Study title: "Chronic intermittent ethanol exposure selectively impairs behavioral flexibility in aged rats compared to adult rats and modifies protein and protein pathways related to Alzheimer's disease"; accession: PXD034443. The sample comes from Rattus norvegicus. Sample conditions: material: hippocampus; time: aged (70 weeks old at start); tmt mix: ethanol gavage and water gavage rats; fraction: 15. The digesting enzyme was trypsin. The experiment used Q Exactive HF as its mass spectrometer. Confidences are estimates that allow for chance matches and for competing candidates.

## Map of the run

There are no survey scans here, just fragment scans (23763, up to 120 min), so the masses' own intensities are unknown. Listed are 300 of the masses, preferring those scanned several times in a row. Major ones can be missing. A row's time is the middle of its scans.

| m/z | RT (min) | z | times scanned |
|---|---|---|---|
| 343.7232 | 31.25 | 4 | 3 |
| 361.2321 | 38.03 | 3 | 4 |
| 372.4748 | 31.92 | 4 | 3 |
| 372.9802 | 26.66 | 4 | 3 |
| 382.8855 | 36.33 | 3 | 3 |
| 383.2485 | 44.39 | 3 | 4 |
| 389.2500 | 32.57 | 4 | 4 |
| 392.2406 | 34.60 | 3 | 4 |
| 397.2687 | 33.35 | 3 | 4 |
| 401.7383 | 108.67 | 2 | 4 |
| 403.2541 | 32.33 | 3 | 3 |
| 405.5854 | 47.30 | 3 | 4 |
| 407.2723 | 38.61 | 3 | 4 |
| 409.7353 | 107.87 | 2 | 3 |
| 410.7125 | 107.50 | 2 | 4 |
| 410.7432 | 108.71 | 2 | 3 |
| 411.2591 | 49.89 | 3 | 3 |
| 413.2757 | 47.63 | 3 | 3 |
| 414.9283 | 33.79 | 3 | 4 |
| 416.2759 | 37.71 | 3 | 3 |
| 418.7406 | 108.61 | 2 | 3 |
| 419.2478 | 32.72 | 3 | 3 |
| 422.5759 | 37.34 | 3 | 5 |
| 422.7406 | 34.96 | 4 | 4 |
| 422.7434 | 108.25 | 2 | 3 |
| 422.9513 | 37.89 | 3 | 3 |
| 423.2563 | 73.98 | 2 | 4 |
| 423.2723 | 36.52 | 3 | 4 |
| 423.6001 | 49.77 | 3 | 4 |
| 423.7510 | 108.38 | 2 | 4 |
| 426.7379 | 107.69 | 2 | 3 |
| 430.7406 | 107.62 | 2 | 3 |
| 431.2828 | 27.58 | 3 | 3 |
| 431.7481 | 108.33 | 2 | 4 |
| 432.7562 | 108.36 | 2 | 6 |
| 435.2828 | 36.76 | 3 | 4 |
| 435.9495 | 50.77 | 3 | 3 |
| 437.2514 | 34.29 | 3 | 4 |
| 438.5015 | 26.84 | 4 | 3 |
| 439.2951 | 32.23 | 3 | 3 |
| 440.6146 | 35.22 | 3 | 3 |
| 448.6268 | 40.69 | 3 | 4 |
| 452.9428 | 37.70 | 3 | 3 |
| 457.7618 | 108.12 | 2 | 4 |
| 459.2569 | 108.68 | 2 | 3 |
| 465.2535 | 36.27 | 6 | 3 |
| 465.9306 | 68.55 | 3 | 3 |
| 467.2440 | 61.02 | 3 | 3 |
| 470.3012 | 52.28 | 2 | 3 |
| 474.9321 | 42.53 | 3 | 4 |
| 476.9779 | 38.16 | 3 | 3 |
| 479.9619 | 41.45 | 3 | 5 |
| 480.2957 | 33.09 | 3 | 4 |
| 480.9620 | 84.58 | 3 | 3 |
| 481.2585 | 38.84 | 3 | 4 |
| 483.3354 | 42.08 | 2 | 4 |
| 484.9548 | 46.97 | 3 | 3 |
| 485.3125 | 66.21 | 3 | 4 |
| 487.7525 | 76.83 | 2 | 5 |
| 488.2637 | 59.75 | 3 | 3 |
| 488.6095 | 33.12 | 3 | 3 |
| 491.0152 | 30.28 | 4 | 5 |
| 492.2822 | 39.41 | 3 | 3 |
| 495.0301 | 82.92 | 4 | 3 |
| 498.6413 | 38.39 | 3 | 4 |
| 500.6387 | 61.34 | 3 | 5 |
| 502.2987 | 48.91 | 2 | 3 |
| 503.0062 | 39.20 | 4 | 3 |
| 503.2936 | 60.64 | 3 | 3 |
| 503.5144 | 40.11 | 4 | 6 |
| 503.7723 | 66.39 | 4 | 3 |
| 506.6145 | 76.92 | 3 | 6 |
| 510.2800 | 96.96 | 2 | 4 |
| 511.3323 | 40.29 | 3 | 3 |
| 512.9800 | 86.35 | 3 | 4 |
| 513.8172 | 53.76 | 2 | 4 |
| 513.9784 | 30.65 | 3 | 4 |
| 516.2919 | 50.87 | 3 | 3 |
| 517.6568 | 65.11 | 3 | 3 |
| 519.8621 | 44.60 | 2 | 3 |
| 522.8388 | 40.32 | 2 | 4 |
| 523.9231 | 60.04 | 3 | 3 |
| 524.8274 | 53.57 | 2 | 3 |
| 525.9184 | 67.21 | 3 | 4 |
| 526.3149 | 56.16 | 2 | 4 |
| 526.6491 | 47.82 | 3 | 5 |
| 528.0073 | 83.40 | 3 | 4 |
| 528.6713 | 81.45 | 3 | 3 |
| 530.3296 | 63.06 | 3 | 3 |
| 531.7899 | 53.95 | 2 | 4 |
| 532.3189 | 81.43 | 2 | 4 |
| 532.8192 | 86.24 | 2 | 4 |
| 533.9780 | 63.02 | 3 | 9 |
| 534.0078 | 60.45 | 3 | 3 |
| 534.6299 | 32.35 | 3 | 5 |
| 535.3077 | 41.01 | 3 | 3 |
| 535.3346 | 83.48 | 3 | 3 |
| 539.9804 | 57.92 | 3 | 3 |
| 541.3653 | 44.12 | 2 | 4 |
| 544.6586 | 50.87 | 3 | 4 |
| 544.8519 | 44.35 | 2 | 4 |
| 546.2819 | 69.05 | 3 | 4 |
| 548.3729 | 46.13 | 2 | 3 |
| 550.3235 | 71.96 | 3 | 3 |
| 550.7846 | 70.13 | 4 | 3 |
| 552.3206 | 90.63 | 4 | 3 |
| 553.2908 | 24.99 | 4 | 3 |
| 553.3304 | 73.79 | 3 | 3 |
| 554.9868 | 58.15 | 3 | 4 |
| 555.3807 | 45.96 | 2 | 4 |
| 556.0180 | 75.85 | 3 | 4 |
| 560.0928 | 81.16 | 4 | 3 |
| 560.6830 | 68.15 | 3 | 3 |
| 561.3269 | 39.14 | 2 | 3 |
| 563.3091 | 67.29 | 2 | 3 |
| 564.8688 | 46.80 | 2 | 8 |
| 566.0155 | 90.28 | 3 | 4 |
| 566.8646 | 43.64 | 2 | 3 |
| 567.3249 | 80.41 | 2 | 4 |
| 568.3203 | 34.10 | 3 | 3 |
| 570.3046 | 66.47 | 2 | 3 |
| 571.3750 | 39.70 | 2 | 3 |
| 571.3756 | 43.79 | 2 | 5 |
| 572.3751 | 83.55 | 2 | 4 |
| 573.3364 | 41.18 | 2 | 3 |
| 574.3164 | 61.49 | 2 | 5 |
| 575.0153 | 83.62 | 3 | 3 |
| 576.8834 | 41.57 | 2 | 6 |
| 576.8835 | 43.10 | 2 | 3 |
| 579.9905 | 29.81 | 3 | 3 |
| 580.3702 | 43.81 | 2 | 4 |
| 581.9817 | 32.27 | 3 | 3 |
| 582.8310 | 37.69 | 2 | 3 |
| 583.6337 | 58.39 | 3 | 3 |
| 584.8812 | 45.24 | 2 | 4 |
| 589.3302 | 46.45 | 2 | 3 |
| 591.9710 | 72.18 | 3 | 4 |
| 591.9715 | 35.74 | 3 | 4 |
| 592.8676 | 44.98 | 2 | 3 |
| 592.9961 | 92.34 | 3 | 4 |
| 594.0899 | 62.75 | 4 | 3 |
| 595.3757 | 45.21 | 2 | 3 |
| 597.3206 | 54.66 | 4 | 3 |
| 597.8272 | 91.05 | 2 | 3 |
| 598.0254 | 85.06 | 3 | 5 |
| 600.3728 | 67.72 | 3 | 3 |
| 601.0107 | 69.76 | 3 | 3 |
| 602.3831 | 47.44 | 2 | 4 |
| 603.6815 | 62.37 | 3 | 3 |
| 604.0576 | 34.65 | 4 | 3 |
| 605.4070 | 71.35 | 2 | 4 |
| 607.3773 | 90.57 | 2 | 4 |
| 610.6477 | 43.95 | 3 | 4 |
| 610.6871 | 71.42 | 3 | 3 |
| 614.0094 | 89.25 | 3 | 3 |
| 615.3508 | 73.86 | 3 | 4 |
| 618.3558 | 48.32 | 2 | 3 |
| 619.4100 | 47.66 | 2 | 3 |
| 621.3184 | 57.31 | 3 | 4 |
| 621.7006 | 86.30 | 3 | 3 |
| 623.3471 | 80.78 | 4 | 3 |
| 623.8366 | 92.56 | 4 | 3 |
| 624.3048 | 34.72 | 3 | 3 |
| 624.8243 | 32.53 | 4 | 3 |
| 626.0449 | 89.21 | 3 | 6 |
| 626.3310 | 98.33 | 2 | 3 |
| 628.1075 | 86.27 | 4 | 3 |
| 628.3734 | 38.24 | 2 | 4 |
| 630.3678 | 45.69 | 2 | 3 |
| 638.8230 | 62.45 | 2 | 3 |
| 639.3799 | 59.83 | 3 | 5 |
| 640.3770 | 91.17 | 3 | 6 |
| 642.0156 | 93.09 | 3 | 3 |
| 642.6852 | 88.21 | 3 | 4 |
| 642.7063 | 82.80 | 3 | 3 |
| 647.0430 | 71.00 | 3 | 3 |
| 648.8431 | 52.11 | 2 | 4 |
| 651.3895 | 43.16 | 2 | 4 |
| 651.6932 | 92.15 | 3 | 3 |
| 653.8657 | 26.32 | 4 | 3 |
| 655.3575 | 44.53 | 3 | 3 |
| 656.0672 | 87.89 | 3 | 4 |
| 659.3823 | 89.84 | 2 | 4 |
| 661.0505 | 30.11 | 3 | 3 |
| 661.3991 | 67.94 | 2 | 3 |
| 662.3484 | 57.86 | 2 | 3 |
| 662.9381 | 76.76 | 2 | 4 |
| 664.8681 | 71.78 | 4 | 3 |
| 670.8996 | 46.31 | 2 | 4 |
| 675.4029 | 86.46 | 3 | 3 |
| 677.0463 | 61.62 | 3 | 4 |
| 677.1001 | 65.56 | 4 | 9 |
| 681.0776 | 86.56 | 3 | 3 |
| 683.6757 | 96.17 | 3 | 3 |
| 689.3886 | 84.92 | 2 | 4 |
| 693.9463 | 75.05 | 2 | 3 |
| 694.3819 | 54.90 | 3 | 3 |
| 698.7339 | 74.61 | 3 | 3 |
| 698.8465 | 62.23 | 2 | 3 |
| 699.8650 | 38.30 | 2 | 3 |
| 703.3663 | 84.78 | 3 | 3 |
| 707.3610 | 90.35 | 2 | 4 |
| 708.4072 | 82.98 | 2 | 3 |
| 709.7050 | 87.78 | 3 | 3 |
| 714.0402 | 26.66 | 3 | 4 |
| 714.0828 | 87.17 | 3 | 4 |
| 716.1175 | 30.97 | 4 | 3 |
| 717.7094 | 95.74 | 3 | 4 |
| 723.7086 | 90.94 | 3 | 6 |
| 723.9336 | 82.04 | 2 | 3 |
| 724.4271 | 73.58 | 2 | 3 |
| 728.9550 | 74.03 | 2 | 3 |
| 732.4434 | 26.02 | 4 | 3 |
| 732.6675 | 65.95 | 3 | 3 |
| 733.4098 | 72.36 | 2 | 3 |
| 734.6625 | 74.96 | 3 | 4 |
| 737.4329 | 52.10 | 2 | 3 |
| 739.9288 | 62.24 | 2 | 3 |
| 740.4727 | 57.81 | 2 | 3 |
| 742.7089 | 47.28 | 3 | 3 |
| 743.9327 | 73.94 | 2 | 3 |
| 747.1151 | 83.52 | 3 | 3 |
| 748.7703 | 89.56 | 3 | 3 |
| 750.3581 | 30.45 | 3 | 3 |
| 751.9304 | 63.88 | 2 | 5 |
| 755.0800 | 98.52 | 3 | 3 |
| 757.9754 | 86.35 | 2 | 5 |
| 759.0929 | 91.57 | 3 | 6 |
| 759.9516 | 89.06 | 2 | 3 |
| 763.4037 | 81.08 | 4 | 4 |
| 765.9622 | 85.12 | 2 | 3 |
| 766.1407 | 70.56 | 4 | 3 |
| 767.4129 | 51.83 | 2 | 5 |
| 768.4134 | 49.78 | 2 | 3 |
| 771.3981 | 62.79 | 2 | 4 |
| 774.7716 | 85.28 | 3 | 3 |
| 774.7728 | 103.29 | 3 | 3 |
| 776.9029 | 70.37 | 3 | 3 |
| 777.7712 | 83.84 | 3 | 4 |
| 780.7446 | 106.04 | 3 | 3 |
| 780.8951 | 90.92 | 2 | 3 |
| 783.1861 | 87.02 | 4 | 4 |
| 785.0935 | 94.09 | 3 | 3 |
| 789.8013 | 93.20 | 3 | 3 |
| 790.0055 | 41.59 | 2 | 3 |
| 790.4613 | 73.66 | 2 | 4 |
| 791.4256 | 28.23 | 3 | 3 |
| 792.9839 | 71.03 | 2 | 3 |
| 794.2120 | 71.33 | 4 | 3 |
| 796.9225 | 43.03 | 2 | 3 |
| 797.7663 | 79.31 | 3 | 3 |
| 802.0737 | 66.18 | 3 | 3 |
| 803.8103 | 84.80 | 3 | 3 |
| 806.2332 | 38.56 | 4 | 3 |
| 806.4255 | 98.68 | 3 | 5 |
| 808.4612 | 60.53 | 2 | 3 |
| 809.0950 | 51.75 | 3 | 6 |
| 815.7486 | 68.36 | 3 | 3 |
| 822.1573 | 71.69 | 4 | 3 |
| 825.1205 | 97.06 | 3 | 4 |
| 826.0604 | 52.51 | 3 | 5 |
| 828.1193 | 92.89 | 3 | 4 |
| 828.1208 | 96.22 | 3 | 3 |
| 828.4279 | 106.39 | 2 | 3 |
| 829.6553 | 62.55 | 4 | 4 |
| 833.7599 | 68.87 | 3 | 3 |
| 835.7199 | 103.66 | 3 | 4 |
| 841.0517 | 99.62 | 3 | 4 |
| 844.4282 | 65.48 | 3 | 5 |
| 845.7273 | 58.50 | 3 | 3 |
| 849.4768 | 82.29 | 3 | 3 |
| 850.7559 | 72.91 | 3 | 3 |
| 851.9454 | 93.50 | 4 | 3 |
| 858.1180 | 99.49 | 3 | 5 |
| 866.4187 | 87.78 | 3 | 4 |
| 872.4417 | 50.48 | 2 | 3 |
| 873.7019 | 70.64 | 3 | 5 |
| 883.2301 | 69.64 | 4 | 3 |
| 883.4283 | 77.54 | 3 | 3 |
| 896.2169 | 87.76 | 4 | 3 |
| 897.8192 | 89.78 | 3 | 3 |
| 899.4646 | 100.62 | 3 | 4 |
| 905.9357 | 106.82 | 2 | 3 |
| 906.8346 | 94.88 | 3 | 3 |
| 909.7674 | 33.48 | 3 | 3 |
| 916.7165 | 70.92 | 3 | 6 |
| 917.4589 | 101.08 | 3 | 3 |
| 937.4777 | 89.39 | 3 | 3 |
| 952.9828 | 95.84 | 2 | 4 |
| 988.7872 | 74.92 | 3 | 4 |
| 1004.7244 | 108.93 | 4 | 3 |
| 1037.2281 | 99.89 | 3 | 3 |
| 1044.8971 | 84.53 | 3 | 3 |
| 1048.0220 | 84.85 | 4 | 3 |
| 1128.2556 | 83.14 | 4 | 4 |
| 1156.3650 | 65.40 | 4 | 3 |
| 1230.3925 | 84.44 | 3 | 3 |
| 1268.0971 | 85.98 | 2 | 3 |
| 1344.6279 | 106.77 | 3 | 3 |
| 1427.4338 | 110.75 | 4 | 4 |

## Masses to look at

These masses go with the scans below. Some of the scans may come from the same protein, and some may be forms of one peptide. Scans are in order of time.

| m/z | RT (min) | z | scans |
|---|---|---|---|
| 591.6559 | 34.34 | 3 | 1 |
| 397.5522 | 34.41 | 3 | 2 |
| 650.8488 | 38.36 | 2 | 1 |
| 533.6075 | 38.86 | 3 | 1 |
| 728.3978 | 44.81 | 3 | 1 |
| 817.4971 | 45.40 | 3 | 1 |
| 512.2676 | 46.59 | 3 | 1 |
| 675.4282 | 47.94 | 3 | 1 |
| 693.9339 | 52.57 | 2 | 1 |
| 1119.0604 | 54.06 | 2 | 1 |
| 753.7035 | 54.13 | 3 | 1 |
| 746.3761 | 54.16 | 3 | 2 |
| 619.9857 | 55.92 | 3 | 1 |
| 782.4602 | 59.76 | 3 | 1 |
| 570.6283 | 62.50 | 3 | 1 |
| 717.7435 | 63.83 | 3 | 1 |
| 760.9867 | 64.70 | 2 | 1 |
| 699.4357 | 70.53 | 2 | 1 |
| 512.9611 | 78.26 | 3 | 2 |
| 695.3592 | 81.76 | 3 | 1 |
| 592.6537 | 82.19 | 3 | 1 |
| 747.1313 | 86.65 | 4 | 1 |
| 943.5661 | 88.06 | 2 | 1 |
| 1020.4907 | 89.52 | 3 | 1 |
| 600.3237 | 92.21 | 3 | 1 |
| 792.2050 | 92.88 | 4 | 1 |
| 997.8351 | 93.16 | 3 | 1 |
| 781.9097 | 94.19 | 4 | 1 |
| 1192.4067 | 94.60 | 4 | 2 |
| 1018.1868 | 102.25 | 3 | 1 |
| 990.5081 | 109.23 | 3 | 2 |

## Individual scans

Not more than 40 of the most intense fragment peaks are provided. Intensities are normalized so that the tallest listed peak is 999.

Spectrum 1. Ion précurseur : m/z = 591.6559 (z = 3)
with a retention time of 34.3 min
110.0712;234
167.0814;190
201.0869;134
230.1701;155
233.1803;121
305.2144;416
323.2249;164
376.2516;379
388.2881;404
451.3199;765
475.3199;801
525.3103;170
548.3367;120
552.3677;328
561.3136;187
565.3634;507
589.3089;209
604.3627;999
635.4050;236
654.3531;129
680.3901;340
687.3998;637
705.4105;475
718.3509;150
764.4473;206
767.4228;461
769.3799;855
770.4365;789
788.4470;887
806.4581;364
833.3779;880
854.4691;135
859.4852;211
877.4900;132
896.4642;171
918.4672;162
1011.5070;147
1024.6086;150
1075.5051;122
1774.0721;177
Peptide call: (tmtpro)-AVETTAQ(deam)SDNK(tmtpro) (0.99)
Peak annotations:
451.32,y1
565.36,y2
680.39,y3
767.42,y4
896.46,y5
376.25,b1
475.32,b2
604.36,b3
705.41,b4
806.46,b5
877.49,b6
548.34,y2-NH3
687.40,b4-H2O
788.45,b5-H2O
859.49,b6-H2O
201.09,AQ(deam) internal
305.21,cleaved tag

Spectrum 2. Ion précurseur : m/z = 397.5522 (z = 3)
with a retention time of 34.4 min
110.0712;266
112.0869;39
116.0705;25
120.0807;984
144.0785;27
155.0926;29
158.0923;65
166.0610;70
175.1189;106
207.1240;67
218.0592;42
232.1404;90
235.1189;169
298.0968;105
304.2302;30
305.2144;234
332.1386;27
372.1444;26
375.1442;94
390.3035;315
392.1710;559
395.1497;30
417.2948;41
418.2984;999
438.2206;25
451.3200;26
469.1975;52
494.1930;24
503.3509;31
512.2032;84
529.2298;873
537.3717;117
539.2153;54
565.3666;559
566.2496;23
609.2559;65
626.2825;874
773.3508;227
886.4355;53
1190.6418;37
Peptide call: (tmtpro)-LFPHC(cam)GR (0.99)
Peak annotations:
175.12,y1
232.14,y2
392.17,y3
529.23,y4
626.28,y5
773.35,y6
418.30,b1
565.37,b2
158.09,y1-NH3
375.14,y3-NH3
512.20,y4-NH3
609.26,y5-NH3
390.30,a1
537.37,a2
1190.64,precursor
207.12,PH-CO internal
218.06,C(cam)G internal
235.12,PH internal
298.10,HC(cam) internal
395.15,PHC(cam) internal
110.07,imm H
112.09,imm R-NH3
120.08,imm F
305.21,cleaved tag

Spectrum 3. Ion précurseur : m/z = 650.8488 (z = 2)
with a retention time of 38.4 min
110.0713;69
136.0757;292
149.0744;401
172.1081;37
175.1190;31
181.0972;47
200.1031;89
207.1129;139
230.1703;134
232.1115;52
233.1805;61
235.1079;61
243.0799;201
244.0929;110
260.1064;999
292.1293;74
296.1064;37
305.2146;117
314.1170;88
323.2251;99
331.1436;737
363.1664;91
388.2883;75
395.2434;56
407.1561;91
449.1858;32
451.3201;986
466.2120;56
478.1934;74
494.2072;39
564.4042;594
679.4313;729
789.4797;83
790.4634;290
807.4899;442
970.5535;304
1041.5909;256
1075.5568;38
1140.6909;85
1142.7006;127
Peptide call: MQAYQDIK(tmtpro) (0.99)
Peak annotations:
451.32,y1
564.40,y2
679.43,y3
807.49,y4
970.55,y5
1041.59,y6
260.11,b2
331.14,b3
494.21,b4
789.48,y4-H2O
790.46,y4-NH3
395.24,y4-H2O++
243.08,b2-NH3
314.12,b3-NH3
232.11,a2
466.21,a4
172.11,QA-CO internal
200.10,QA internal
207.11,AY-CO internal
235.11,AY internal
244.09,QD internal
292.13,YQ internal
363.17,QAY internal
407.16,YQD internal
478.19,AYQD internal
136.08,imm Y
305.21,cleaved tag

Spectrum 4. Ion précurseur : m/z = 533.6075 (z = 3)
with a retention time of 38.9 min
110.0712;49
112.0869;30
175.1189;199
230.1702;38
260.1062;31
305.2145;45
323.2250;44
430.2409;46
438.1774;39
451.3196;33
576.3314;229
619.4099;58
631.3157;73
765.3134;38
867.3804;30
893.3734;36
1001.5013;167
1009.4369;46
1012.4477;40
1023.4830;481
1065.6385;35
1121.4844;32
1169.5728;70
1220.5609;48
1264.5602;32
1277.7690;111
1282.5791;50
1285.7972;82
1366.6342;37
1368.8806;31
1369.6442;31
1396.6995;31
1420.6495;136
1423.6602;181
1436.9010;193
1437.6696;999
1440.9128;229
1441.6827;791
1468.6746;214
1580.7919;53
Peptide call: (tmtpro)-GVDLQESNPASR with a sodium ion in place of a proton (+21.982 Da) (unlocalised) (0.40)
Peak annotations:
175.12,y1
430.24,y4
631.32,y6
1023.48,y9
576.33,b3
1169.57,b8
765.31,y7-NH3
893.37,y8-NH3
1121.48,y10-NH3
1220.56,y11-NH3
112.09,imm R-NH3
305.21,cleaved tag

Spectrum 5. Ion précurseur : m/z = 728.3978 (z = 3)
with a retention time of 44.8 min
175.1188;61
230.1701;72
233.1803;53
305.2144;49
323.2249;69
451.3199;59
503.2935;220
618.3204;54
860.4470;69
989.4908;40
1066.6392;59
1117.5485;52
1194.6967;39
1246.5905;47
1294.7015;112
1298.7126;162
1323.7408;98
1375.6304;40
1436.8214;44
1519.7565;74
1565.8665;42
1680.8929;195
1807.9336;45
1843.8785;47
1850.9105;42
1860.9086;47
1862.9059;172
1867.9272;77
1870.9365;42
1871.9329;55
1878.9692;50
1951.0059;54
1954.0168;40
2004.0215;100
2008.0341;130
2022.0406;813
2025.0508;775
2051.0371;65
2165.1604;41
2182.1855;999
Peptide call: (tmtpro)-AK(tmtpro)EEQELQ(deam)DIQSR (0.99)
Peak annotations:
175.12,y1
503.29,y4
618.32,y5
860.45,y7
989.49,y8
1117.55,y9
1246.59,y10
1375.63,y11
1807.93,y12
1066.64,b4
1194.70,b5
1323.74,b6
1436.82,b7
1565.87,b8
1680.89,b9
305.21,cleaved tag

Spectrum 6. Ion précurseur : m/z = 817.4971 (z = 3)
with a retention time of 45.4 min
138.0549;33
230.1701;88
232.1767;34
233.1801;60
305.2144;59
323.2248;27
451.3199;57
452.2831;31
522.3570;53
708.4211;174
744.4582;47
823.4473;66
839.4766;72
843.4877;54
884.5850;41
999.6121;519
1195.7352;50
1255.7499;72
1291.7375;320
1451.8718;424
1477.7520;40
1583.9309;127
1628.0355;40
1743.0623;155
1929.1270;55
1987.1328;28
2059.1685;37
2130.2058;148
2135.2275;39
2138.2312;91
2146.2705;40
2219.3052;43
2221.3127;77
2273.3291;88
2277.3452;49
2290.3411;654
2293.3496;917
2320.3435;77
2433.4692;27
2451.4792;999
Peptide call: (tmtpro)-FK(tmtpro)DPVK(tmtpro)DGEAK(tmtpro) (0.99)
Peak annotations:
451.32,y1
522.36,y2
708.42,y4
823.45,y5
1255.75,y6
1451.87,y8
452.28,b1
884.59,b2
999.61,b3
1195.74,b5
1628.04,b6
1743.06,b7
1929.13,b9
744.46,K(tmtpro)DPV internal
305.21,cleaved tag

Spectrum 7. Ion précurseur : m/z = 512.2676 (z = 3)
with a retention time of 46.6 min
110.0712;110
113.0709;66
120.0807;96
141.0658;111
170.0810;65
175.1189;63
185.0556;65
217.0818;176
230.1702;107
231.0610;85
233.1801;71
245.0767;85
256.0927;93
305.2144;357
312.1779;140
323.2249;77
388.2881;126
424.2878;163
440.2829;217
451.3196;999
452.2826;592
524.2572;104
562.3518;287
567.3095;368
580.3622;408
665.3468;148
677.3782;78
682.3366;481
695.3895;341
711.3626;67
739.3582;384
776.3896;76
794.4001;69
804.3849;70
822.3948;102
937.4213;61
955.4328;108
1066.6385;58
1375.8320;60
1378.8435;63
Peptide call: (tmtpro)-FN(deam)DGTDEK(tmtpro) (0.99)
Peak annotations:
451.32,y1
580.36,y2
695.39,y3
452.28,b1
567.31,b2
682.34,b3
739.36,b4
955.43,b6
562.35,y2-H2O
677.38,y3-H2O
822.39,b5-H2O
937.42,b6-H2O
424.29,a1
711.36,a4
217.08,TD internal
231.06,N(deam)D internal
245.08,DE internal
120.08,imm F
305.21,cleaved tag

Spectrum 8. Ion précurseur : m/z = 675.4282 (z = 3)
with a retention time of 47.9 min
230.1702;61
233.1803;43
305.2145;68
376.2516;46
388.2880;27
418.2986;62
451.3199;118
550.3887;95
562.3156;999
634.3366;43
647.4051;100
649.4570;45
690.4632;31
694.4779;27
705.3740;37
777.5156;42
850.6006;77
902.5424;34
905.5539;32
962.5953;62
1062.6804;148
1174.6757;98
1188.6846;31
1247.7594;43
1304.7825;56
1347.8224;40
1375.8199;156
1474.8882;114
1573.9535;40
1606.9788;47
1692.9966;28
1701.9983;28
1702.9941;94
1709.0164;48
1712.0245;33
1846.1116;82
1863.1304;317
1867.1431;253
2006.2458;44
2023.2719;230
Peptide call: (tmtpro)-IK(tmtpro)PDANGAVVK(tmtpro) (0.99)
Peak annotations:
451.32,y1
550.39,y2
649.46,y3
777.52,y5
962.60,y7
1174.68,y9
1606.98,y10
418.30,b1
850.60,b2
1062.68,b4
1247.76,b6
1304.78,b7
1375.82,b8
1474.89,b9
1573.95,b10
1347.82,a8
305.21,cleaved tag

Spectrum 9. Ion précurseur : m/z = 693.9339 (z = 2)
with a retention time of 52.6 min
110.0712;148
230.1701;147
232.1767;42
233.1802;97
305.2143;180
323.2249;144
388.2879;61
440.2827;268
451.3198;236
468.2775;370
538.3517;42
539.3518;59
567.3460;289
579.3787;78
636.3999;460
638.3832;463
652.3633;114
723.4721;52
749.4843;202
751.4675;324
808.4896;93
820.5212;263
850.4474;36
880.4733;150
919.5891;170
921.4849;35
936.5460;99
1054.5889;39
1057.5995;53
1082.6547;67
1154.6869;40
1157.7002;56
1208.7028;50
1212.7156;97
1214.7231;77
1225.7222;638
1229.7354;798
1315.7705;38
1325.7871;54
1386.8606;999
Peptide call: (tmtpro)-YVAIGQK(tmtpro) (0.99)
Peak annotations:
451.32,y1
579.38,y2
636.40,y3
749.48,y4
820.52,y5
919.59,y6
468.28,b1
567.35,b2
638.38,b3
751.47,b4
808.49,b5
936.55,b6
440.28,a1
539.35,a2
723.47,a4
1386.86,precursor
305.21,cleaved tag

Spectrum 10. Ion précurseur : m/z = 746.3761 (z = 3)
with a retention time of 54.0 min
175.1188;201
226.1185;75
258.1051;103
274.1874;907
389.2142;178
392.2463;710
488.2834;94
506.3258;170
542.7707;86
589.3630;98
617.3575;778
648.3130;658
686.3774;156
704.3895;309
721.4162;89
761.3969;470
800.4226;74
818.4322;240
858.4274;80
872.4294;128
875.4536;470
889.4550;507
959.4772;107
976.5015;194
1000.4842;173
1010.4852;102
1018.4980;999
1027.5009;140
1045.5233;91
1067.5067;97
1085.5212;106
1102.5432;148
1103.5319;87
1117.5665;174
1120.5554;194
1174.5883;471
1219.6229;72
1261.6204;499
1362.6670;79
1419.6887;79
Peptide call: (tmtpro)-SPQSNGTSGVEQIC(cam)VDVR (0.99)
Peak annotations:
175.12,y1
274.19,y2
389.21,y3
488.28,y4
648.31,y5
761.40,y6
889.46,y7
1018.50,y8
1117.57,y9
1174.59,y10
1261.62,y11
1362.67,y12
1419.69,y13
392.25,b1
617.36,b3
704.39,b4
818.43,b5
875.45,b6
976.50,b7
1120.56,b9
1219.62,b10
872.43,y7-NH3
1000.48,y8-H2O
686.38,b4-H2O
800.42,b5-H2O
858.43,b6-NH3
959.48,b7-NH3
1045.52,b8-H2O
1102.54,b9-H2O
1103.53,b9-NH3
589.36,a3
226.12,PQ internal

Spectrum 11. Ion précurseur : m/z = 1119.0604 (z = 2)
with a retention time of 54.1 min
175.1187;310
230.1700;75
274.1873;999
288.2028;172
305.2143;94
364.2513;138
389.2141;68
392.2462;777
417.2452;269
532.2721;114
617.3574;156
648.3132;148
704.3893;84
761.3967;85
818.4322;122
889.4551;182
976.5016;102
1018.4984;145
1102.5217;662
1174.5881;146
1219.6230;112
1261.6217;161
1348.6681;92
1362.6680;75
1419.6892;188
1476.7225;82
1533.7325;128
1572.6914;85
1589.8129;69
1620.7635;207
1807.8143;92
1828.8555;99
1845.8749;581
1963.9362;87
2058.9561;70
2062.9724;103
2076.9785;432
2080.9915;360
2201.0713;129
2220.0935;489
The same neutral mass as scan 10, in a different charge state and at about the same time. Shared peaks include that scan's y5, y6, y7, y8, y10, y11, y12 and y13.
Peptide call: (tmtpro)-SPQSNGTSGVEQIC(cam)VDVR (0.99)
Peak annotations:
175.12,y1
274.19,y2
389.21,y3
648.31,y5
761.40,y6
889.46,y7
1018.50,y8
1174.59,y10
1261.62,y11
1362.67,y12
1419.69,y13
1533.73,y14
1620.76,y15
1845.87,y17
392.25,b1
617.36,b3
704.39,b4
818.43,b5
976.50,b7
1219.62,b10
1348.67,b11
1476.72,b12
1589.81,b13
1963.94,b16
1828.86,y17-NH3
364.25,a1
305.21,cleaved tag

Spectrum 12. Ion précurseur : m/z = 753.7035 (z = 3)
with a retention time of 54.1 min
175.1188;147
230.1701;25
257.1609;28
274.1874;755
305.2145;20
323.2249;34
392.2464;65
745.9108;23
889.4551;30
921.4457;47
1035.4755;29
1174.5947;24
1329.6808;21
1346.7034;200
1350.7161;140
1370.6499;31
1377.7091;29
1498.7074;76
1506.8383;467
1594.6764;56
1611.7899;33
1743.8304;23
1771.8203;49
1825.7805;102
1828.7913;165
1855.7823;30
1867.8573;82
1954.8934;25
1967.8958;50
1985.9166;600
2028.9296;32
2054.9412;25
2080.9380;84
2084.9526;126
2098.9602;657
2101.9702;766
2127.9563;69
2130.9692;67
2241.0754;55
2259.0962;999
Peptide call: (tmtpro)-SPQSNGTSGVEQIC(cam)VDVR with a sodium ion in place of a proton (+21.982 Da); the site is not settled (0.40)
Peak annotations:
175.12,y1
274.19,y2
889.46,y7
1867.86,y17
392.25,b1
1370.65,b11
1498.71,b12
1611.79,b13
1771.82,b14
1985.92,b16
257.16,y2-NH3
1967.90,b16-H2O
1743.83,a14
2259.10,precursor
305.21,cleaved tag

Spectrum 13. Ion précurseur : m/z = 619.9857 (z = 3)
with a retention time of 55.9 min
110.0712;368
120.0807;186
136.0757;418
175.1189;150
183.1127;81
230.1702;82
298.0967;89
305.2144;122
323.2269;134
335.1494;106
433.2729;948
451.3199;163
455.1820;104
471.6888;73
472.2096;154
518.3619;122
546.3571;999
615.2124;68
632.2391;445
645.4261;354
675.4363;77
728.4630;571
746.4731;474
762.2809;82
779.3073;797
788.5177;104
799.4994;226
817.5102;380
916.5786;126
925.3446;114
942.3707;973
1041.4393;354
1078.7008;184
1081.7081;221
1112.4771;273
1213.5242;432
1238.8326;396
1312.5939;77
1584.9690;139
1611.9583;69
Peptide call: (tmtpro)-QIVTAVYFC(cam)HC(cam)R (0.99)
Peak annotations:
175.12,y1
335.15,y2
472.21,y3
632.24,y4
779.31,y5
942.37,y6
471.69,y6++
1041.44,y7
1112.48,y8
1213.52,y9
1312.59,y10
433.27,b1
546.36,b2
645.43,b3
746.47,b4
817.51,b5
916.58,b6
455.18,y3-NH3
615.21,y4-NH3
762.28,y5-NH3
925.34,y6-NH3
728.46,b4-H2O
799.50,b5-H2O
518.36,a2
298.10,C(cam)H internal
110.07,imm H
120.08,imm F
136.08,imm Y
305.21,cleaved tag

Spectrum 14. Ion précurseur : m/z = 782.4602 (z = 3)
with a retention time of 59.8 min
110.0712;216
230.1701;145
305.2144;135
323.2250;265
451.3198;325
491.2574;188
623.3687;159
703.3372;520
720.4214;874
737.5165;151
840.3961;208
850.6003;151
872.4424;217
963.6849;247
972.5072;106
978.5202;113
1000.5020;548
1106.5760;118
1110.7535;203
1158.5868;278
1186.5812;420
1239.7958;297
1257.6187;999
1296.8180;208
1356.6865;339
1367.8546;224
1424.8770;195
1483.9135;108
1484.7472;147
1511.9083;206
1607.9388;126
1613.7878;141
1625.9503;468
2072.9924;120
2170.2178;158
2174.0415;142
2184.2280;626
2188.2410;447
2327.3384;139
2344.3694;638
Peptide call: (tmtpro)-K(tmtpro)LLFEGAGSNPGDK(tmtpro) (0.99)
Peak annotations:
451.32,y1
623.37,y3
720.42,y4
978.52,y7
1106.58,y9
737.52,b1
850.60,b2
963.68,b3
1110.75,b4
1239.80,b5
1296.82,b6
1367.85,b7
1424.88,b8
1511.91,b9
1625.95,b10
1607.94,b10-H2O
1483.91,a9
305.21,cleaved tag

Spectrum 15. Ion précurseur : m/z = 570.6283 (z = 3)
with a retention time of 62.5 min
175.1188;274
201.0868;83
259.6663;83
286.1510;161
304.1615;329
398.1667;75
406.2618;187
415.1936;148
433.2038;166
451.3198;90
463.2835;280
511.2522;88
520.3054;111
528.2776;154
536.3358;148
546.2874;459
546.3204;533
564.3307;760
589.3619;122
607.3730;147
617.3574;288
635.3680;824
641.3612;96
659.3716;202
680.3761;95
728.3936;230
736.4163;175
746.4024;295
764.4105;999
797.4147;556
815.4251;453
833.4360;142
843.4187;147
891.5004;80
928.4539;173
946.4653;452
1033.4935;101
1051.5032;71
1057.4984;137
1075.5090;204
Peptide call: (tmtpro)-TGTAEMS(-h2o)SILEER (0.45); (tmtpro)-TGTAEMSS(-h2o)ILEER (0.40)
The peaks do not settle the modification site.
Peak annotations, taking the likeliest candidate:
175.12,y1
304.16,y2
433.20,y3
546.29,y4
659.37,y5
746.40,y6
815.43,y7
946.47,y8
1075.51,y9
406.26,b1
463.28,b2
564.33,b3
635.37,b4
764.41,b5
1051.50,b8
286.15,y2-H2O
415.19,y3-H2O
528.28,y4-H2O
641.36,y5-H2O
728.39,y6-H2O
797.41,y7-H2O
928.45,y8-H2O
1057.50,y9-H2O
546.32,b3-H2O
617.36,b4-H2O
1033.49,b8-H2O
536.34,a3
607.37,a4
736.42,a5
201.09,AE internal

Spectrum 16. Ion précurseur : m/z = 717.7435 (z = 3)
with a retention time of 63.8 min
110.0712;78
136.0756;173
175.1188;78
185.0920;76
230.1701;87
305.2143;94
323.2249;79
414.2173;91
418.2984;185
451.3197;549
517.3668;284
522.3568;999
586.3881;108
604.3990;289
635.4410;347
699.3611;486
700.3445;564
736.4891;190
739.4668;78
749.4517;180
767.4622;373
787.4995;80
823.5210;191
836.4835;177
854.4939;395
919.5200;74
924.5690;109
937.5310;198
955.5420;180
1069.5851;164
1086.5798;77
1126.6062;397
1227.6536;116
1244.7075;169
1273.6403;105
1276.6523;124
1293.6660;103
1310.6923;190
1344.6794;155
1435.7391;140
Peptide call: (tmtpro)-LVSYSTNGTTSTLAK(tmtpro) (0.99)
Peak annotations:
451.32,y1
522.36,y2
635.44,y3
736.49,y4
823.52,y5
924.57,y6
418.30,b1
517.37,b2
604.40,b3
767.46,b4
854.49,b5
955.54,b6
1069.59,b7
1126.61,b8
1227.65,b9
586.39,b3-H2O
749.45,b4-H2O
836.48,b5-H2O
937.53,b6-H2O
1310.69,b10-H2O
739.47,a4
136.08,imm Y
305.21,cleaved tag

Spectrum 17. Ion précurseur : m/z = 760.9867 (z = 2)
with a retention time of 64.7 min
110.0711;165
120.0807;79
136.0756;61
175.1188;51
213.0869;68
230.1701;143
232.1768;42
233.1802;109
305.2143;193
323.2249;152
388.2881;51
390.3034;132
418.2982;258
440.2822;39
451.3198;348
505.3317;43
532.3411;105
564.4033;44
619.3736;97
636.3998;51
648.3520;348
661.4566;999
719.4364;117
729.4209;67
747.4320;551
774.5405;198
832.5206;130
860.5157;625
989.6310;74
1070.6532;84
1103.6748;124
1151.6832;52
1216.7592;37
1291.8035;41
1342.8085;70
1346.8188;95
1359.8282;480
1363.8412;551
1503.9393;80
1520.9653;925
Peptide call: (tmtpro)-INSQLPLK(tmtpro) (0.99)
Peak annotations:
451.32,y1
564.40,y2
661.46,y3
774.54,y4
989.63,y6
1103.67,y7
418.30,b1
532.34,b2
619.37,b3
747.43,b4
860.52,b5
1070.65,b7
729.42,b4-H2O
390.30,a1
719.44,a4
832.52,a5
1520.97,precursor
305.21,cleaved tag

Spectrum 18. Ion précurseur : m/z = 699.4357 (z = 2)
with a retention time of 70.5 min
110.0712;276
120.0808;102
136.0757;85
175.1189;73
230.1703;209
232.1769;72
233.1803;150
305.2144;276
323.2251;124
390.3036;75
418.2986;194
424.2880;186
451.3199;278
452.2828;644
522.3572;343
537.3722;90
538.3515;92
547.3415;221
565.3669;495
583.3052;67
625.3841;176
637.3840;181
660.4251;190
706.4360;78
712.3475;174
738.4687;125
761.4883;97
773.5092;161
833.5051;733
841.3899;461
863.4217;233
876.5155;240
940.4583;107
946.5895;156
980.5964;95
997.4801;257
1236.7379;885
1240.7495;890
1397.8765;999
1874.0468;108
Peptide call: (tmtpro)-FLPVDAK(tmtpro) (0.99)
Peak annotations:
451.32,y1
522.36,y2
637.38,y3
833.51,y5
946.59,y6
452.28,b1
565.37,b2
761.49,b4
876.52,b5
424.29,a1
537.37,a2
120.08,imm F
305.21,cleaved tag
Looks chimeric with: (tmtpro)-LEILSSK(tmtpro) [z=2] - y2 538.35, b2 547.34, y3 625.38, b3 660.43, y4 738.47, b4 773.51, y6 980.60

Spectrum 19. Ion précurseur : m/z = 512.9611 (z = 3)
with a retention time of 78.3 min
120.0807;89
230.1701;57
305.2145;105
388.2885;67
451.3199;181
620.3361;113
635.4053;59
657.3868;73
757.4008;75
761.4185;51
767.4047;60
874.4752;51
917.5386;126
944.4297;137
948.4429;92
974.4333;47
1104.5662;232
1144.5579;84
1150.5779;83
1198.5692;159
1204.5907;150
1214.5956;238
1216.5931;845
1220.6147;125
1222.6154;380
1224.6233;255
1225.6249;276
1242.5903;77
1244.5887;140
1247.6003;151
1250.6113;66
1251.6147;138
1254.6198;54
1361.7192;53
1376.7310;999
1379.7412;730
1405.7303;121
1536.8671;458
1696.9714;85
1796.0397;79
Peptide call: unidentified

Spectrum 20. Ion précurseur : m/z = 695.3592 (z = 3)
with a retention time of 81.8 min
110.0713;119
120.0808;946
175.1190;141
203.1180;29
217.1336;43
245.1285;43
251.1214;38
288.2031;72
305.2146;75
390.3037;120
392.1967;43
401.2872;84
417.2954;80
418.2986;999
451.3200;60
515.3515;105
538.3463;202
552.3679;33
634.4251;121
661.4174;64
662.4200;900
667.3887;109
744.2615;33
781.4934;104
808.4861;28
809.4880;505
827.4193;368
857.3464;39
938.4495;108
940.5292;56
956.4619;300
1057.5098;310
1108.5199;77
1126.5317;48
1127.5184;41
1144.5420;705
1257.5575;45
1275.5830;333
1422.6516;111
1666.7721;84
Peptide call: (tmtpro)-IPFFMSTEC(cam)EHLIR (0.99)
Peak annotations:
175.12,y1
288.20,y2
401.29,y3
538.35,y4
667.39,y5
827.42,y6
956.46,y7
1057.51,y8
1144.54,y9
1275.58,y10
1422.65,y11
1666.77,y13
418.30,b1
515.35,b2
662.42,b3
809.49,b4
940.53,b5
938.45,y7-H2O
1126.53,y9-H2O
1127.52,y9-NH3
390.30,a1
634.43,a3
781.49,a4
217.13,PF-CO internal
245.13,PF internal
392.20,PFF internal
110.07,imm H
120.08,imm F
305.21,cleaved tag

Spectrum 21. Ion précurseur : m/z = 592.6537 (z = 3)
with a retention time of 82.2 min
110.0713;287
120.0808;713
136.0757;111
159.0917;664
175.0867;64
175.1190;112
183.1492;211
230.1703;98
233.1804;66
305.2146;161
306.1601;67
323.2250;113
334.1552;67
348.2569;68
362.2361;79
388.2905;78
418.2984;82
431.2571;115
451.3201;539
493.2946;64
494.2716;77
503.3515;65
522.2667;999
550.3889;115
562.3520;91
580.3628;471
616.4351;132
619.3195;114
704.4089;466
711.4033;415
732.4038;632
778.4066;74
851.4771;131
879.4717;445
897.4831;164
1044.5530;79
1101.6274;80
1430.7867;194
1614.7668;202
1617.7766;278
Peptide call: (tmtpro)-GC(cam)PIFWMEK(tmtpro) (0.99)
Peak annotations:
451.32,y1
580.36,y2
711.40,y3
897.48,y4
1044.55,y5
362.24,b1
522.27,b2
619.32,b3
732.40,b4
879.47,b5
562.35,y2-H2O
494.27,a2
704.41,a4
851.48,a5
306.16,FW-CO internal
334.16,FW internal
120.08,imm F
159.09,imm W
305.21,cleaved tag

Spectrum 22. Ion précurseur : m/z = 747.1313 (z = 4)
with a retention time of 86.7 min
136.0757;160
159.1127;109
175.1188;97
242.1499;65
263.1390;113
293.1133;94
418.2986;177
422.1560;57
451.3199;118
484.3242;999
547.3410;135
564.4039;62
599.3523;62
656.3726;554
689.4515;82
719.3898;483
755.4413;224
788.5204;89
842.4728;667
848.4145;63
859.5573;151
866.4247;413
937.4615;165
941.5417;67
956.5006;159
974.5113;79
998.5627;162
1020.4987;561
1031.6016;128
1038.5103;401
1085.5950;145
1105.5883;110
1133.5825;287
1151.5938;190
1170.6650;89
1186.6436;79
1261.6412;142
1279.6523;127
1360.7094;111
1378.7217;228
Peptide call: (tmtpro)-LEGDM(ox)ATIQVYEETSGVSVGDPVLR (0.99)
Peak annotations:
175.12,y1
484.32,y4
599.35,y5
656.37,y6
755.44,y7
842.47,y8
941.54,y9
998.56,y10
1085.60,y11
1186.64,y12
974.51,y18++
418.30,b1
547.34,b2
719.39,b4
866.42,b5
937.46,b6
1038.51,b7
1151.59,b8
1279.65,b9
1378.72,b10
848.41,b5-H2O
1020.50,b7-H2O
1133.58,b8-H2O
1261.64,b9-H2O
1360.71,b10-H2O
242.15,IQ internal
263.14,VY internal
293.11,YE internal
422.16,YEE internal
136.08,imm Y

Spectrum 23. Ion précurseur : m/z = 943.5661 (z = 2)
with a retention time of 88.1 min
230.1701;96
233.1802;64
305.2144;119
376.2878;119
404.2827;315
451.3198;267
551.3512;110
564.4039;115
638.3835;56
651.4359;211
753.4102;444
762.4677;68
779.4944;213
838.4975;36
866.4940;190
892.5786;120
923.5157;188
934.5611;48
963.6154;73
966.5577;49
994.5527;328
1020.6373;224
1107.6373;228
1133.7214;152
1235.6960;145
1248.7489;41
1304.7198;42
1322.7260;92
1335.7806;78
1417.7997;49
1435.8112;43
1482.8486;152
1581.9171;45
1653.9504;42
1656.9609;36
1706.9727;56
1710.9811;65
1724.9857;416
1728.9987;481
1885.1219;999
Peptide call: (tmtpro)-VFSDIGAIQSLK(tmtpro) (0.99)
Peak annotations:
451.32,y1
564.40,y2
651.44,y3
779.49,y4
892.58,y5
963.62,y6
1020.64,y7
1133.72,y8
1248.75,y9
1335.78,y10
1482.85,y11
404.28,b1
551.35,b2
638.38,b3
753.41,b4
866.49,b5
923.52,b6
994.55,b7
1107.64,b8
1235.70,b9
1322.73,b10
1435.81,b11
762.47,y4-NH3
1304.72,b10-H2O
1417.80,b11-H2O
376.29,a1
838.50,a5
966.56,a7
934.56,precursor-H2O++
305.21,cleaved tag

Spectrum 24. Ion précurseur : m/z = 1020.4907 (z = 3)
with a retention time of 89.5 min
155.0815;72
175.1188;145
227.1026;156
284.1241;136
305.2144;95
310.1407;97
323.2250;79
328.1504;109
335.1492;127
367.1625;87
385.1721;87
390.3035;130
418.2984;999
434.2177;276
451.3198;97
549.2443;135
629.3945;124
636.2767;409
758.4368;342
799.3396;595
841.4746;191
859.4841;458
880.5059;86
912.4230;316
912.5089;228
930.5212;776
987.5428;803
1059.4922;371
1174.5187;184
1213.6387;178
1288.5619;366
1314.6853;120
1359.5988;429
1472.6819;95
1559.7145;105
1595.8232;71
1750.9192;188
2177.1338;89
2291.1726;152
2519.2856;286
Peptide call: (tmtpro)-LPNETAGPETGESLANDFLYSDVC(cam)R (0.99)
Peak annotations:
175.12,y1
335.15,y2
434.22,y3
549.24,y4
636.28,y5
799.34,y6
912.42,y7
1059.49,y8
1174.52,y9
1288.56,y10
1359.60,y11
1472.68,y12
1559.71,y13
418.30,b1
629.39,b3
758.44,b4
859.48,b5
930.52,b6
987.54,b7
1213.64,b9
1314.69,b10
841.47,b5-H2O
912.51,b6-H2O
390.30,a1
155.08,GP internal
227.10,PE internal
284.12,GPE internal
310.14,PET-H2O internal
328.15,PET internal
385.17,GPET internal
305.21,cleaved tag

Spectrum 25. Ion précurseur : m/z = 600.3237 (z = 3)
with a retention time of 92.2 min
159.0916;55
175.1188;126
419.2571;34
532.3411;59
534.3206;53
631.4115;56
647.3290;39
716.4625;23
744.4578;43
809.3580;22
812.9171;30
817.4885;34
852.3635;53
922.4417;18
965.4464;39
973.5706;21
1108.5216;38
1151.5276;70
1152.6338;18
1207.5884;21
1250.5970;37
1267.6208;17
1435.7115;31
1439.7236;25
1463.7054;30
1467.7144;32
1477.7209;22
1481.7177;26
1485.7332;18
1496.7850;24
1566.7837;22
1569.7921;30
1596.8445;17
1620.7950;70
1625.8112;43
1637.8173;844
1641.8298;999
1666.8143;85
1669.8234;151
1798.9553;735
Peptide call: (tmtpro)-NIVWIAEC(cam)IAQR with a sodium ion in place of a proton (+21.982 Da) (unlocalised) (0.90)
Peak annotations:
175.12,y1
647.33,y5
1267.62,y10
419.26,b1
532.34,b2
631.41,b3
817.49,b4
1152.63,b7
1496.79,b10
852.36,y7-NH3
965.45,y8-NH3
1151.53,y9-NH3
1250.60,y10-NH3
1798.96,precursor
159.09,imm W

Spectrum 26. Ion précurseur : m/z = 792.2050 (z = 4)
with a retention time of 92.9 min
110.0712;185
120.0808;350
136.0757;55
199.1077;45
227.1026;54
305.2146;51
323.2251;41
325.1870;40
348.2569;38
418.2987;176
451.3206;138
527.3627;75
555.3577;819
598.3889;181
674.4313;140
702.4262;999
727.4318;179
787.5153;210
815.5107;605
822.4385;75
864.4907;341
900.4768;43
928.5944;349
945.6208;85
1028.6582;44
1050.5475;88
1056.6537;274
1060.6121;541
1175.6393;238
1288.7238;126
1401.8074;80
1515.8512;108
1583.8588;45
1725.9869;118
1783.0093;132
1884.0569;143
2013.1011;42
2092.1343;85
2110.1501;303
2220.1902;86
Peptide call: (tmtpro)-LHFILQPETGPLNLIDPVHEFK(tmtpro) (0.99)
Peak annotations:
451.32,y1
598.39,y2
727.43,y3
864.49,y4
1060.61,y6
1175.64,y7
1288.72,y8
1401.81,y9
1515.85,y10
1725.99,y12
1783.01,y13
1884.06,y14
2013.10,y15
2110.15,y16
418.30,b1
555.36,b2
702.43,b3
815.51,b4
928.59,b5
1056.65,b6
2092.13,y16-H2O
2220.19,y17-H2O
527.36,a2
674.43,a3
787.52,a4
1028.66,a6
199.11,PE-CO internal
227.10,PE internal
325.19,PLN internal
110.07,imm H
120.08,imm F
305.21,cleaved tag

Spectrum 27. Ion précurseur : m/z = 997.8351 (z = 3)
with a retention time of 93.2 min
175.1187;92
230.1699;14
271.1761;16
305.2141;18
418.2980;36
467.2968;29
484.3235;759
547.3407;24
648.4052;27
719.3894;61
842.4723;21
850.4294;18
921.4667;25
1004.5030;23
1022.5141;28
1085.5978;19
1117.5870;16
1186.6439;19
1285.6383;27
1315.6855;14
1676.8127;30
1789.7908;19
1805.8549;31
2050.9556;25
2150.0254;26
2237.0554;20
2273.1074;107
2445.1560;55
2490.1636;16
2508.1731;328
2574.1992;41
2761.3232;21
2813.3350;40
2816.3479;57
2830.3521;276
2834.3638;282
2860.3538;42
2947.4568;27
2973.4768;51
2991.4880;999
Against scan 22, this peptide measures about 5.99 Da heavier. The peaks in common include that scan's b1, b2, b4, y1, y4, y8, y11 and y12.
Peptide call: (tmtpro)-LEGDMATIQVYEETSGVSVGDPVLR with a sodium ion in place of a proton (+21.982 Da); the site is not settled (0.90)
Peak annotations:
175.12,y1
484.32,y4
842.47,y8
1085.60,y11
1186.64,y12
1315.69,y13
2273.11,y21
2445.16,y23
2574.20,y24
418.30,b1
547.34,b2
719.39,b4
850.43,b5
921.47,b6
1022.51,b7
1676.81,b12
1805.85,b13
2050.96,b16
2150.03,b17
2237.06,b18
2508.17,b21
271.18,y2-NH3
467.30,y4-NH3
1004.50,b7-H2O
1117.59,b8-H2O
2490.16,b21-H2O
2991.49,precursor
305.21,cleaved tag

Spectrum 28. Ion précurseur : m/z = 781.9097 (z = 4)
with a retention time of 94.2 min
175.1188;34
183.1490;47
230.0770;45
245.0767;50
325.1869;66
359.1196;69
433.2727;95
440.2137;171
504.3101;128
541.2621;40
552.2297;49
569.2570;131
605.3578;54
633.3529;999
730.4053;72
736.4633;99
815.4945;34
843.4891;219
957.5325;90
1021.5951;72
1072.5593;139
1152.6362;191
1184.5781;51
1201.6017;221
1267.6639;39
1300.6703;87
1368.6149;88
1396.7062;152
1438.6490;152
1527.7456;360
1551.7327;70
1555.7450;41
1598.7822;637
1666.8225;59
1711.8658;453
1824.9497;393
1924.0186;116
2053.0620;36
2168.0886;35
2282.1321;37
Peptide call: (tmtpro)-QAEPLNDEVLLAMEDMGLDK(tmtpro)ER (0.99)
Peak annotations:
175.12,y1
736.46,y3
1021.60,y6
1152.64,y7
1267.66,y8
1396.71,y9
1527.75,y10
1598.78,y11
1711.87,y12
1824.95,y13
1924.02,y14
2053.06,y15
2168.09,y16
2282.13,y17
433.27,b1
504.31,b2
633.35,b3
730.41,b4
843.49,b5
957.53,b6
1072.56,b7
1201.60,b8
1300.67,b9
1184.58,b8-NH3
605.36,a3
815.49,a5
230.08,ND internal
245.08,DE internal
325.19,PLN internal
359.12,NDE internal
440.21,PLND internal
569.26,PLNDE internal

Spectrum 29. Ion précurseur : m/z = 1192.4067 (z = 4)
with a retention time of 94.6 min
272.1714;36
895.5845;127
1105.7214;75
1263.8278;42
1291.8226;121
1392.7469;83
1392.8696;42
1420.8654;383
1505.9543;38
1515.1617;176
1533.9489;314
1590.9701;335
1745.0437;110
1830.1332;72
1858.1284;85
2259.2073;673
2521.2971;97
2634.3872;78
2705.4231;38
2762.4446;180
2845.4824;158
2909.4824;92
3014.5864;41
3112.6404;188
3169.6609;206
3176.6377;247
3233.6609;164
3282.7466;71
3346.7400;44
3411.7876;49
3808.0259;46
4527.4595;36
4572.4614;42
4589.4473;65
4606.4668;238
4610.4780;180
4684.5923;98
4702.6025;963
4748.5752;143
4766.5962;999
Peptide call: (tmtpro)-TGK(tmtpro)PLSVELGPGIM(ox)GAIFDGIQRPLSDISSQTQSIYIPR (0.90)
Peak annotations:
272.17,y2
1392.75,y12
2259.21,y20
2521.30,y22
2634.39,y23
2705.42,y24
2762.44,y25
2909.48,y26
3176.64,y29
3233.66,y30
3346.74,y31
895.58,b3
1105.72,b5
1291.82,b7
1420.87,b8
1533.95,b9
1590.97,b10
1745.04,b12
1858.13,b13
2845.48,y26-CH4SO
3112.64,y29-CH4SO
3169.66,y30-CH4SO
3282.75,y31-CH4SO
3411.79,y32-CH4SO
3808.03,y36-CH4SO
1263.83,a7
1392.87,a8
1505.95,a9
1830.13,a13
4766.60,precursor

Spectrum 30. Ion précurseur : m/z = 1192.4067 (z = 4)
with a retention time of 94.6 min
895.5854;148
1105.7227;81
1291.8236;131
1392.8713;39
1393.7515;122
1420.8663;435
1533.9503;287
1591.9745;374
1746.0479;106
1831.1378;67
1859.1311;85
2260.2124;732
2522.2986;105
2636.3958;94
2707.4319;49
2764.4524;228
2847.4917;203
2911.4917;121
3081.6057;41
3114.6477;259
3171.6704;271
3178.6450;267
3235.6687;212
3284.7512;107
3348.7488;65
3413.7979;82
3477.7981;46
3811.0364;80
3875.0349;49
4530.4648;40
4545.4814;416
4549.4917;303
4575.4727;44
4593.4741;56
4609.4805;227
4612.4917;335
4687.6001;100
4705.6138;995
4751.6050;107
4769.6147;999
Same precursor as scan 29 and at about the same time. The peaks in common include that scan's b3, b5, b7, b8 and b9.
Peptide call: (tmtpro)-TGK(tmtpro)PLSVELGPGIM(ox)GAIFDGIQRPLSDISSQTQSIYIPR (0.60)
Peak annotations:
895.59,b3
1105.72,b5
1291.82,b7
1420.87,b8
1533.95,b9
4575.47,b38-NH3
1392.87,a8

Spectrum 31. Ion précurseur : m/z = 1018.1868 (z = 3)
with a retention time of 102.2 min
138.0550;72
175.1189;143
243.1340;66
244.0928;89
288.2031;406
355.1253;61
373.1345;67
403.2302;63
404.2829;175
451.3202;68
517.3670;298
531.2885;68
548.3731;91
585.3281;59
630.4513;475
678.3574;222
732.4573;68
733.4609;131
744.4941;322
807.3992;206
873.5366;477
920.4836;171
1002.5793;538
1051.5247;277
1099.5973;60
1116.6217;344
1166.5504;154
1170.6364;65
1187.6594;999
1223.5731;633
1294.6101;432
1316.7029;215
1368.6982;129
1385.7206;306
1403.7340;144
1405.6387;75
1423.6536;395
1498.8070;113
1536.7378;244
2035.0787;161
Peptide call: (tmtpro)-VIINEENAESLLEAGDMLEFQDIR (0.99)
Peak annotations:
175.12,y1
288.20,y2
403.23,y3
531.29,y4
678.36,y5
807.40,y6
920.48,y7
1051.52,y8
1166.55,y9
1223.57,y10
1294.61,y11
1423.65,y12
1536.74,y13
404.28,b1
517.37,b2
630.45,b3
744.49,b4
873.54,b5
1002.58,b6
1116.62,b7
1187.66,b8
1316.70,b9
1403.73,b10
1405.64,y12-H2O
1099.60,b7-NH3
1170.64,b8-NH3
1385.72,b10-H2O
1498.81,b11-H2O
243.13,LE internal
244.09,NE internal
355.13,NEE-H2O internal
373.13,NEE internal

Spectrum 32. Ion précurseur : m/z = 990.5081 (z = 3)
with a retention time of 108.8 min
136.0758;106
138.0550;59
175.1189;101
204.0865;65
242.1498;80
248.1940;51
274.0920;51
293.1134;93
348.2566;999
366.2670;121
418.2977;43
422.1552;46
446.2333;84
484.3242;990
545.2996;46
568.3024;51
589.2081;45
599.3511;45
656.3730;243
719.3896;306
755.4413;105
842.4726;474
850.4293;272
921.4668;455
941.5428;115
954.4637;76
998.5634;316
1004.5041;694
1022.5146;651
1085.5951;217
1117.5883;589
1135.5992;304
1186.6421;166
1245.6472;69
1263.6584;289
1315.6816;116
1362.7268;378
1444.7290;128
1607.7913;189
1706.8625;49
Compared with scan 22, this peptide measures about 15.99 Da lighter. Shared peaks include that scan's y5, y6, y7, y8, y9, y10, y11 and y12. Moved by the same mass: scan 22's b5 to 850.43, b6 to 921.47, b7 to 1022.51, b8 to 1135.60, b9 to 1263.66.
Peptide call: (tmtpro)-LEGDMATIQVYEETSGVSVGDPVLR (0.99)
Peak annotations:
175.12,y1
484.32,y4
599.35,y5
656.37,y6
755.44,y7
842.47,y8
941.54,y9
998.56,y10
1085.60,y11
1186.64,y12
1315.68,y13
1444.73,y14
1607.79,y15
1706.86,y16
418.30,b1
719.39,b4
850.43,b5
921.47,b6
1022.51,b7
1135.60,b8
1263.66,b9
1362.73,b10
1004.50,b7-H2O
1117.59,b8-H2O
1245.65,b9-H2O
242.15,IQ internal
293.11,YE internal
422.16,YEE internal
136.08,imm Y

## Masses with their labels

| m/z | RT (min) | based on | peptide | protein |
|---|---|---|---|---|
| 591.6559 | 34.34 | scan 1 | (tmtpro)-AVETTAQ(deam)SDNK(tmtpro) | Atp6v1a |
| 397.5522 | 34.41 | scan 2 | (tmtpro)-LFPHC(cam)GR | Atp6v0d1 |
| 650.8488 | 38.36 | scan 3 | MQAYQDIK(tmtpro) | Gpm6b |
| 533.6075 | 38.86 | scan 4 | (tmtpro)-GVDLQESNPASR with a sodium ion in place of a proton (+21.982 Da); the site is not settled (only a guess) | Rab5c, if the peptide is right |
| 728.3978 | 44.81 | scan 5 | (tmtpro)-AK(tmtpro)EEQELQ(deam)DIQSR | Gpm6b |
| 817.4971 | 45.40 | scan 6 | (tmtpro)-FK(tmtpro)DPVK(tmtpro)DGEAK(tmtpro) | Atp6v1a |
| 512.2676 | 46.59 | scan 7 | (tmtpro)-FN(deam)DGTDEK(tmtpro) | Atp5f1a |
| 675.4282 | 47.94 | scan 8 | (tmtpro)-IK(tmtpro)PDANGAVVK(tmtpro) | Ddx19b |
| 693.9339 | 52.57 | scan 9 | (tmtpro)-YVAIGQK(tmtpro) | Atp5f1a |
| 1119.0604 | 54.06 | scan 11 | (tmtpro)-SPQSNGTSGVEQIC(cam)VDVR | Gpm6b |
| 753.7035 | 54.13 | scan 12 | (tmtpro)-SPQSNGTSGVEQIC(cam)VDVR + a sodium ion in place of a proton (+21.982 Da) (site open) (only a guess) | Gpm6b, if the peptide is right |
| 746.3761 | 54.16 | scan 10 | (tmtpro)-SPQSNGTSGVEQIC(cam)VDVR | Gpm6b |
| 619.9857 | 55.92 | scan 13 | (tmtpro)-QIVTAVYFC(cam)HC(cam)R | Sik3 |
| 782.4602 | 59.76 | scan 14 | (tmtpro)-K(tmtpro)LLFEGAGSNPGDK(tmtpro) | Atp6v0d1 |
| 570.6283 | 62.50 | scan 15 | (tmtpro)-TGTAEMS(-h2o)SILEER (site uncertain) | Atp5f1a |
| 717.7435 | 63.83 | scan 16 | (tmtpro)-LVSYSTNGTTSTLAK(tmtpro) | Sarm1 |
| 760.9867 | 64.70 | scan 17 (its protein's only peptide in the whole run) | (tmtpro)-INSQLPLK(tmtpro) | Dcakd (rests on one peptide) |
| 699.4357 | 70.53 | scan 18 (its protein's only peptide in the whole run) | (tmtpro)-FLPVDAK(tmtpro) | Orai2 (rests on one peptide) |
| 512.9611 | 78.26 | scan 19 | unknown | - |
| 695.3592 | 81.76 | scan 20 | (tmtpro)-IPFFMSTEC(cam)EHLIR | Sik3 |
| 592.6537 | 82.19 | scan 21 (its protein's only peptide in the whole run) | (tmtpro)-GC(cam)PIFWMEK(tmtpro) | Naa80 (rests on one peptide) |
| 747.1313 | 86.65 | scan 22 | (tmtpro)-LEGDM(ox)ATIQVYEETSGVSVGDPVLR | Atp6v1a |
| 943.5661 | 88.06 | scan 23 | (tmtpro)-VFSDIGAIQSLK(tmtpro) | Sarm1 |
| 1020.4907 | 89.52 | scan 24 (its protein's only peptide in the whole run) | (tmtpro)-LPNETAGPETGESLANDFLYSDVC(cam)R | Itpr1 (rests on one peptide) |
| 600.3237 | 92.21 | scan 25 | (tmtpro)-NIVWIAEC(cam)IAQR + a sodium ion in place of a proton (+21.982 Da) (site open) | Atp6v0d1 |
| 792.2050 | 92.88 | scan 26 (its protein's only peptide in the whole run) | (tmtpro)-LHFILQPETGPLNLIDPVHEFK(tmtpro) | Samd9 (rests on one peptide) |
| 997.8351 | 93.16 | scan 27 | (tmtpro)-LEGDMATIQVYEETSGVSVGDPVLR with a sodium ion in place of a proton (+21.982 Da) (unlocalised) | Atp6v1a |
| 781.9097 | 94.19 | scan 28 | (tmtpro)-QAEPLNDEVLLAMEDMGLDK(tmtpro)ER | Sik3 |
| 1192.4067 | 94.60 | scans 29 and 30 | (tmtpro)-TGK(tmtpro)PLSVELGPGIM(ox)GAIFDGIQRPLSDISSQTQSIYIPR | Atp6v1a |
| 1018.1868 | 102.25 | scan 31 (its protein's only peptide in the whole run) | (tmtpro)-VIINEENAESLLEAGDMLEFQDIR | Enc1 (rests on one peptide) |
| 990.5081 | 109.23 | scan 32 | (tmtpro)-LEGDMATIQVYEETSGVSVGDPVLR | Atp6v1a |

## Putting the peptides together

- Scans 1, 6, 22, 27, 29 and 32: 4 peptides of V-type proton ATPase catalytic subunit A (Atp6v1a, A0A1W2Q641). These scans cover residues 103-166, 600-610 and 632-642 of its 663 residues. Scan 30 may belong here too.
- Scans 2, 14 and 25: 3 peptides of ATPase H+ transporting V0 subunit D1 (Atp6v0d1, F7FFW7). These scans cover residues 302-308, 337-350 and 390-401 of its 413 residues.
- Scans 3, 5, 10 and 11: 3 peptides of Glycoprotein m6b (Gpm6b, A0A0G2JZB8). These scans cover residues 213-230 and 299-319 of its 328 residues. Scan 12 may belong here too.
- Scans 7, 9 and 15: 3 peptides of ATP synthase F(1) complex subunit alpha, mitochondrial (Atp5f1a, P15999). These scans cover residues 46-58, 232-239 and 246-252 of its 553 residues.
- Scans 13, 20 and 28: 3 peptides of Serine/threonine-protein kinase SIK3 (Sik3, M0RD40). These scans cover residues 171-182, 282-295 and 341-362 of its 1369 residues.
- Scans 16 and 23: 2 peptides of NAD(+) hydrolase SARM1 (Sarm1, D3ZUM2). These scans cover residues 364-375 and 377-391 of its 724 residues.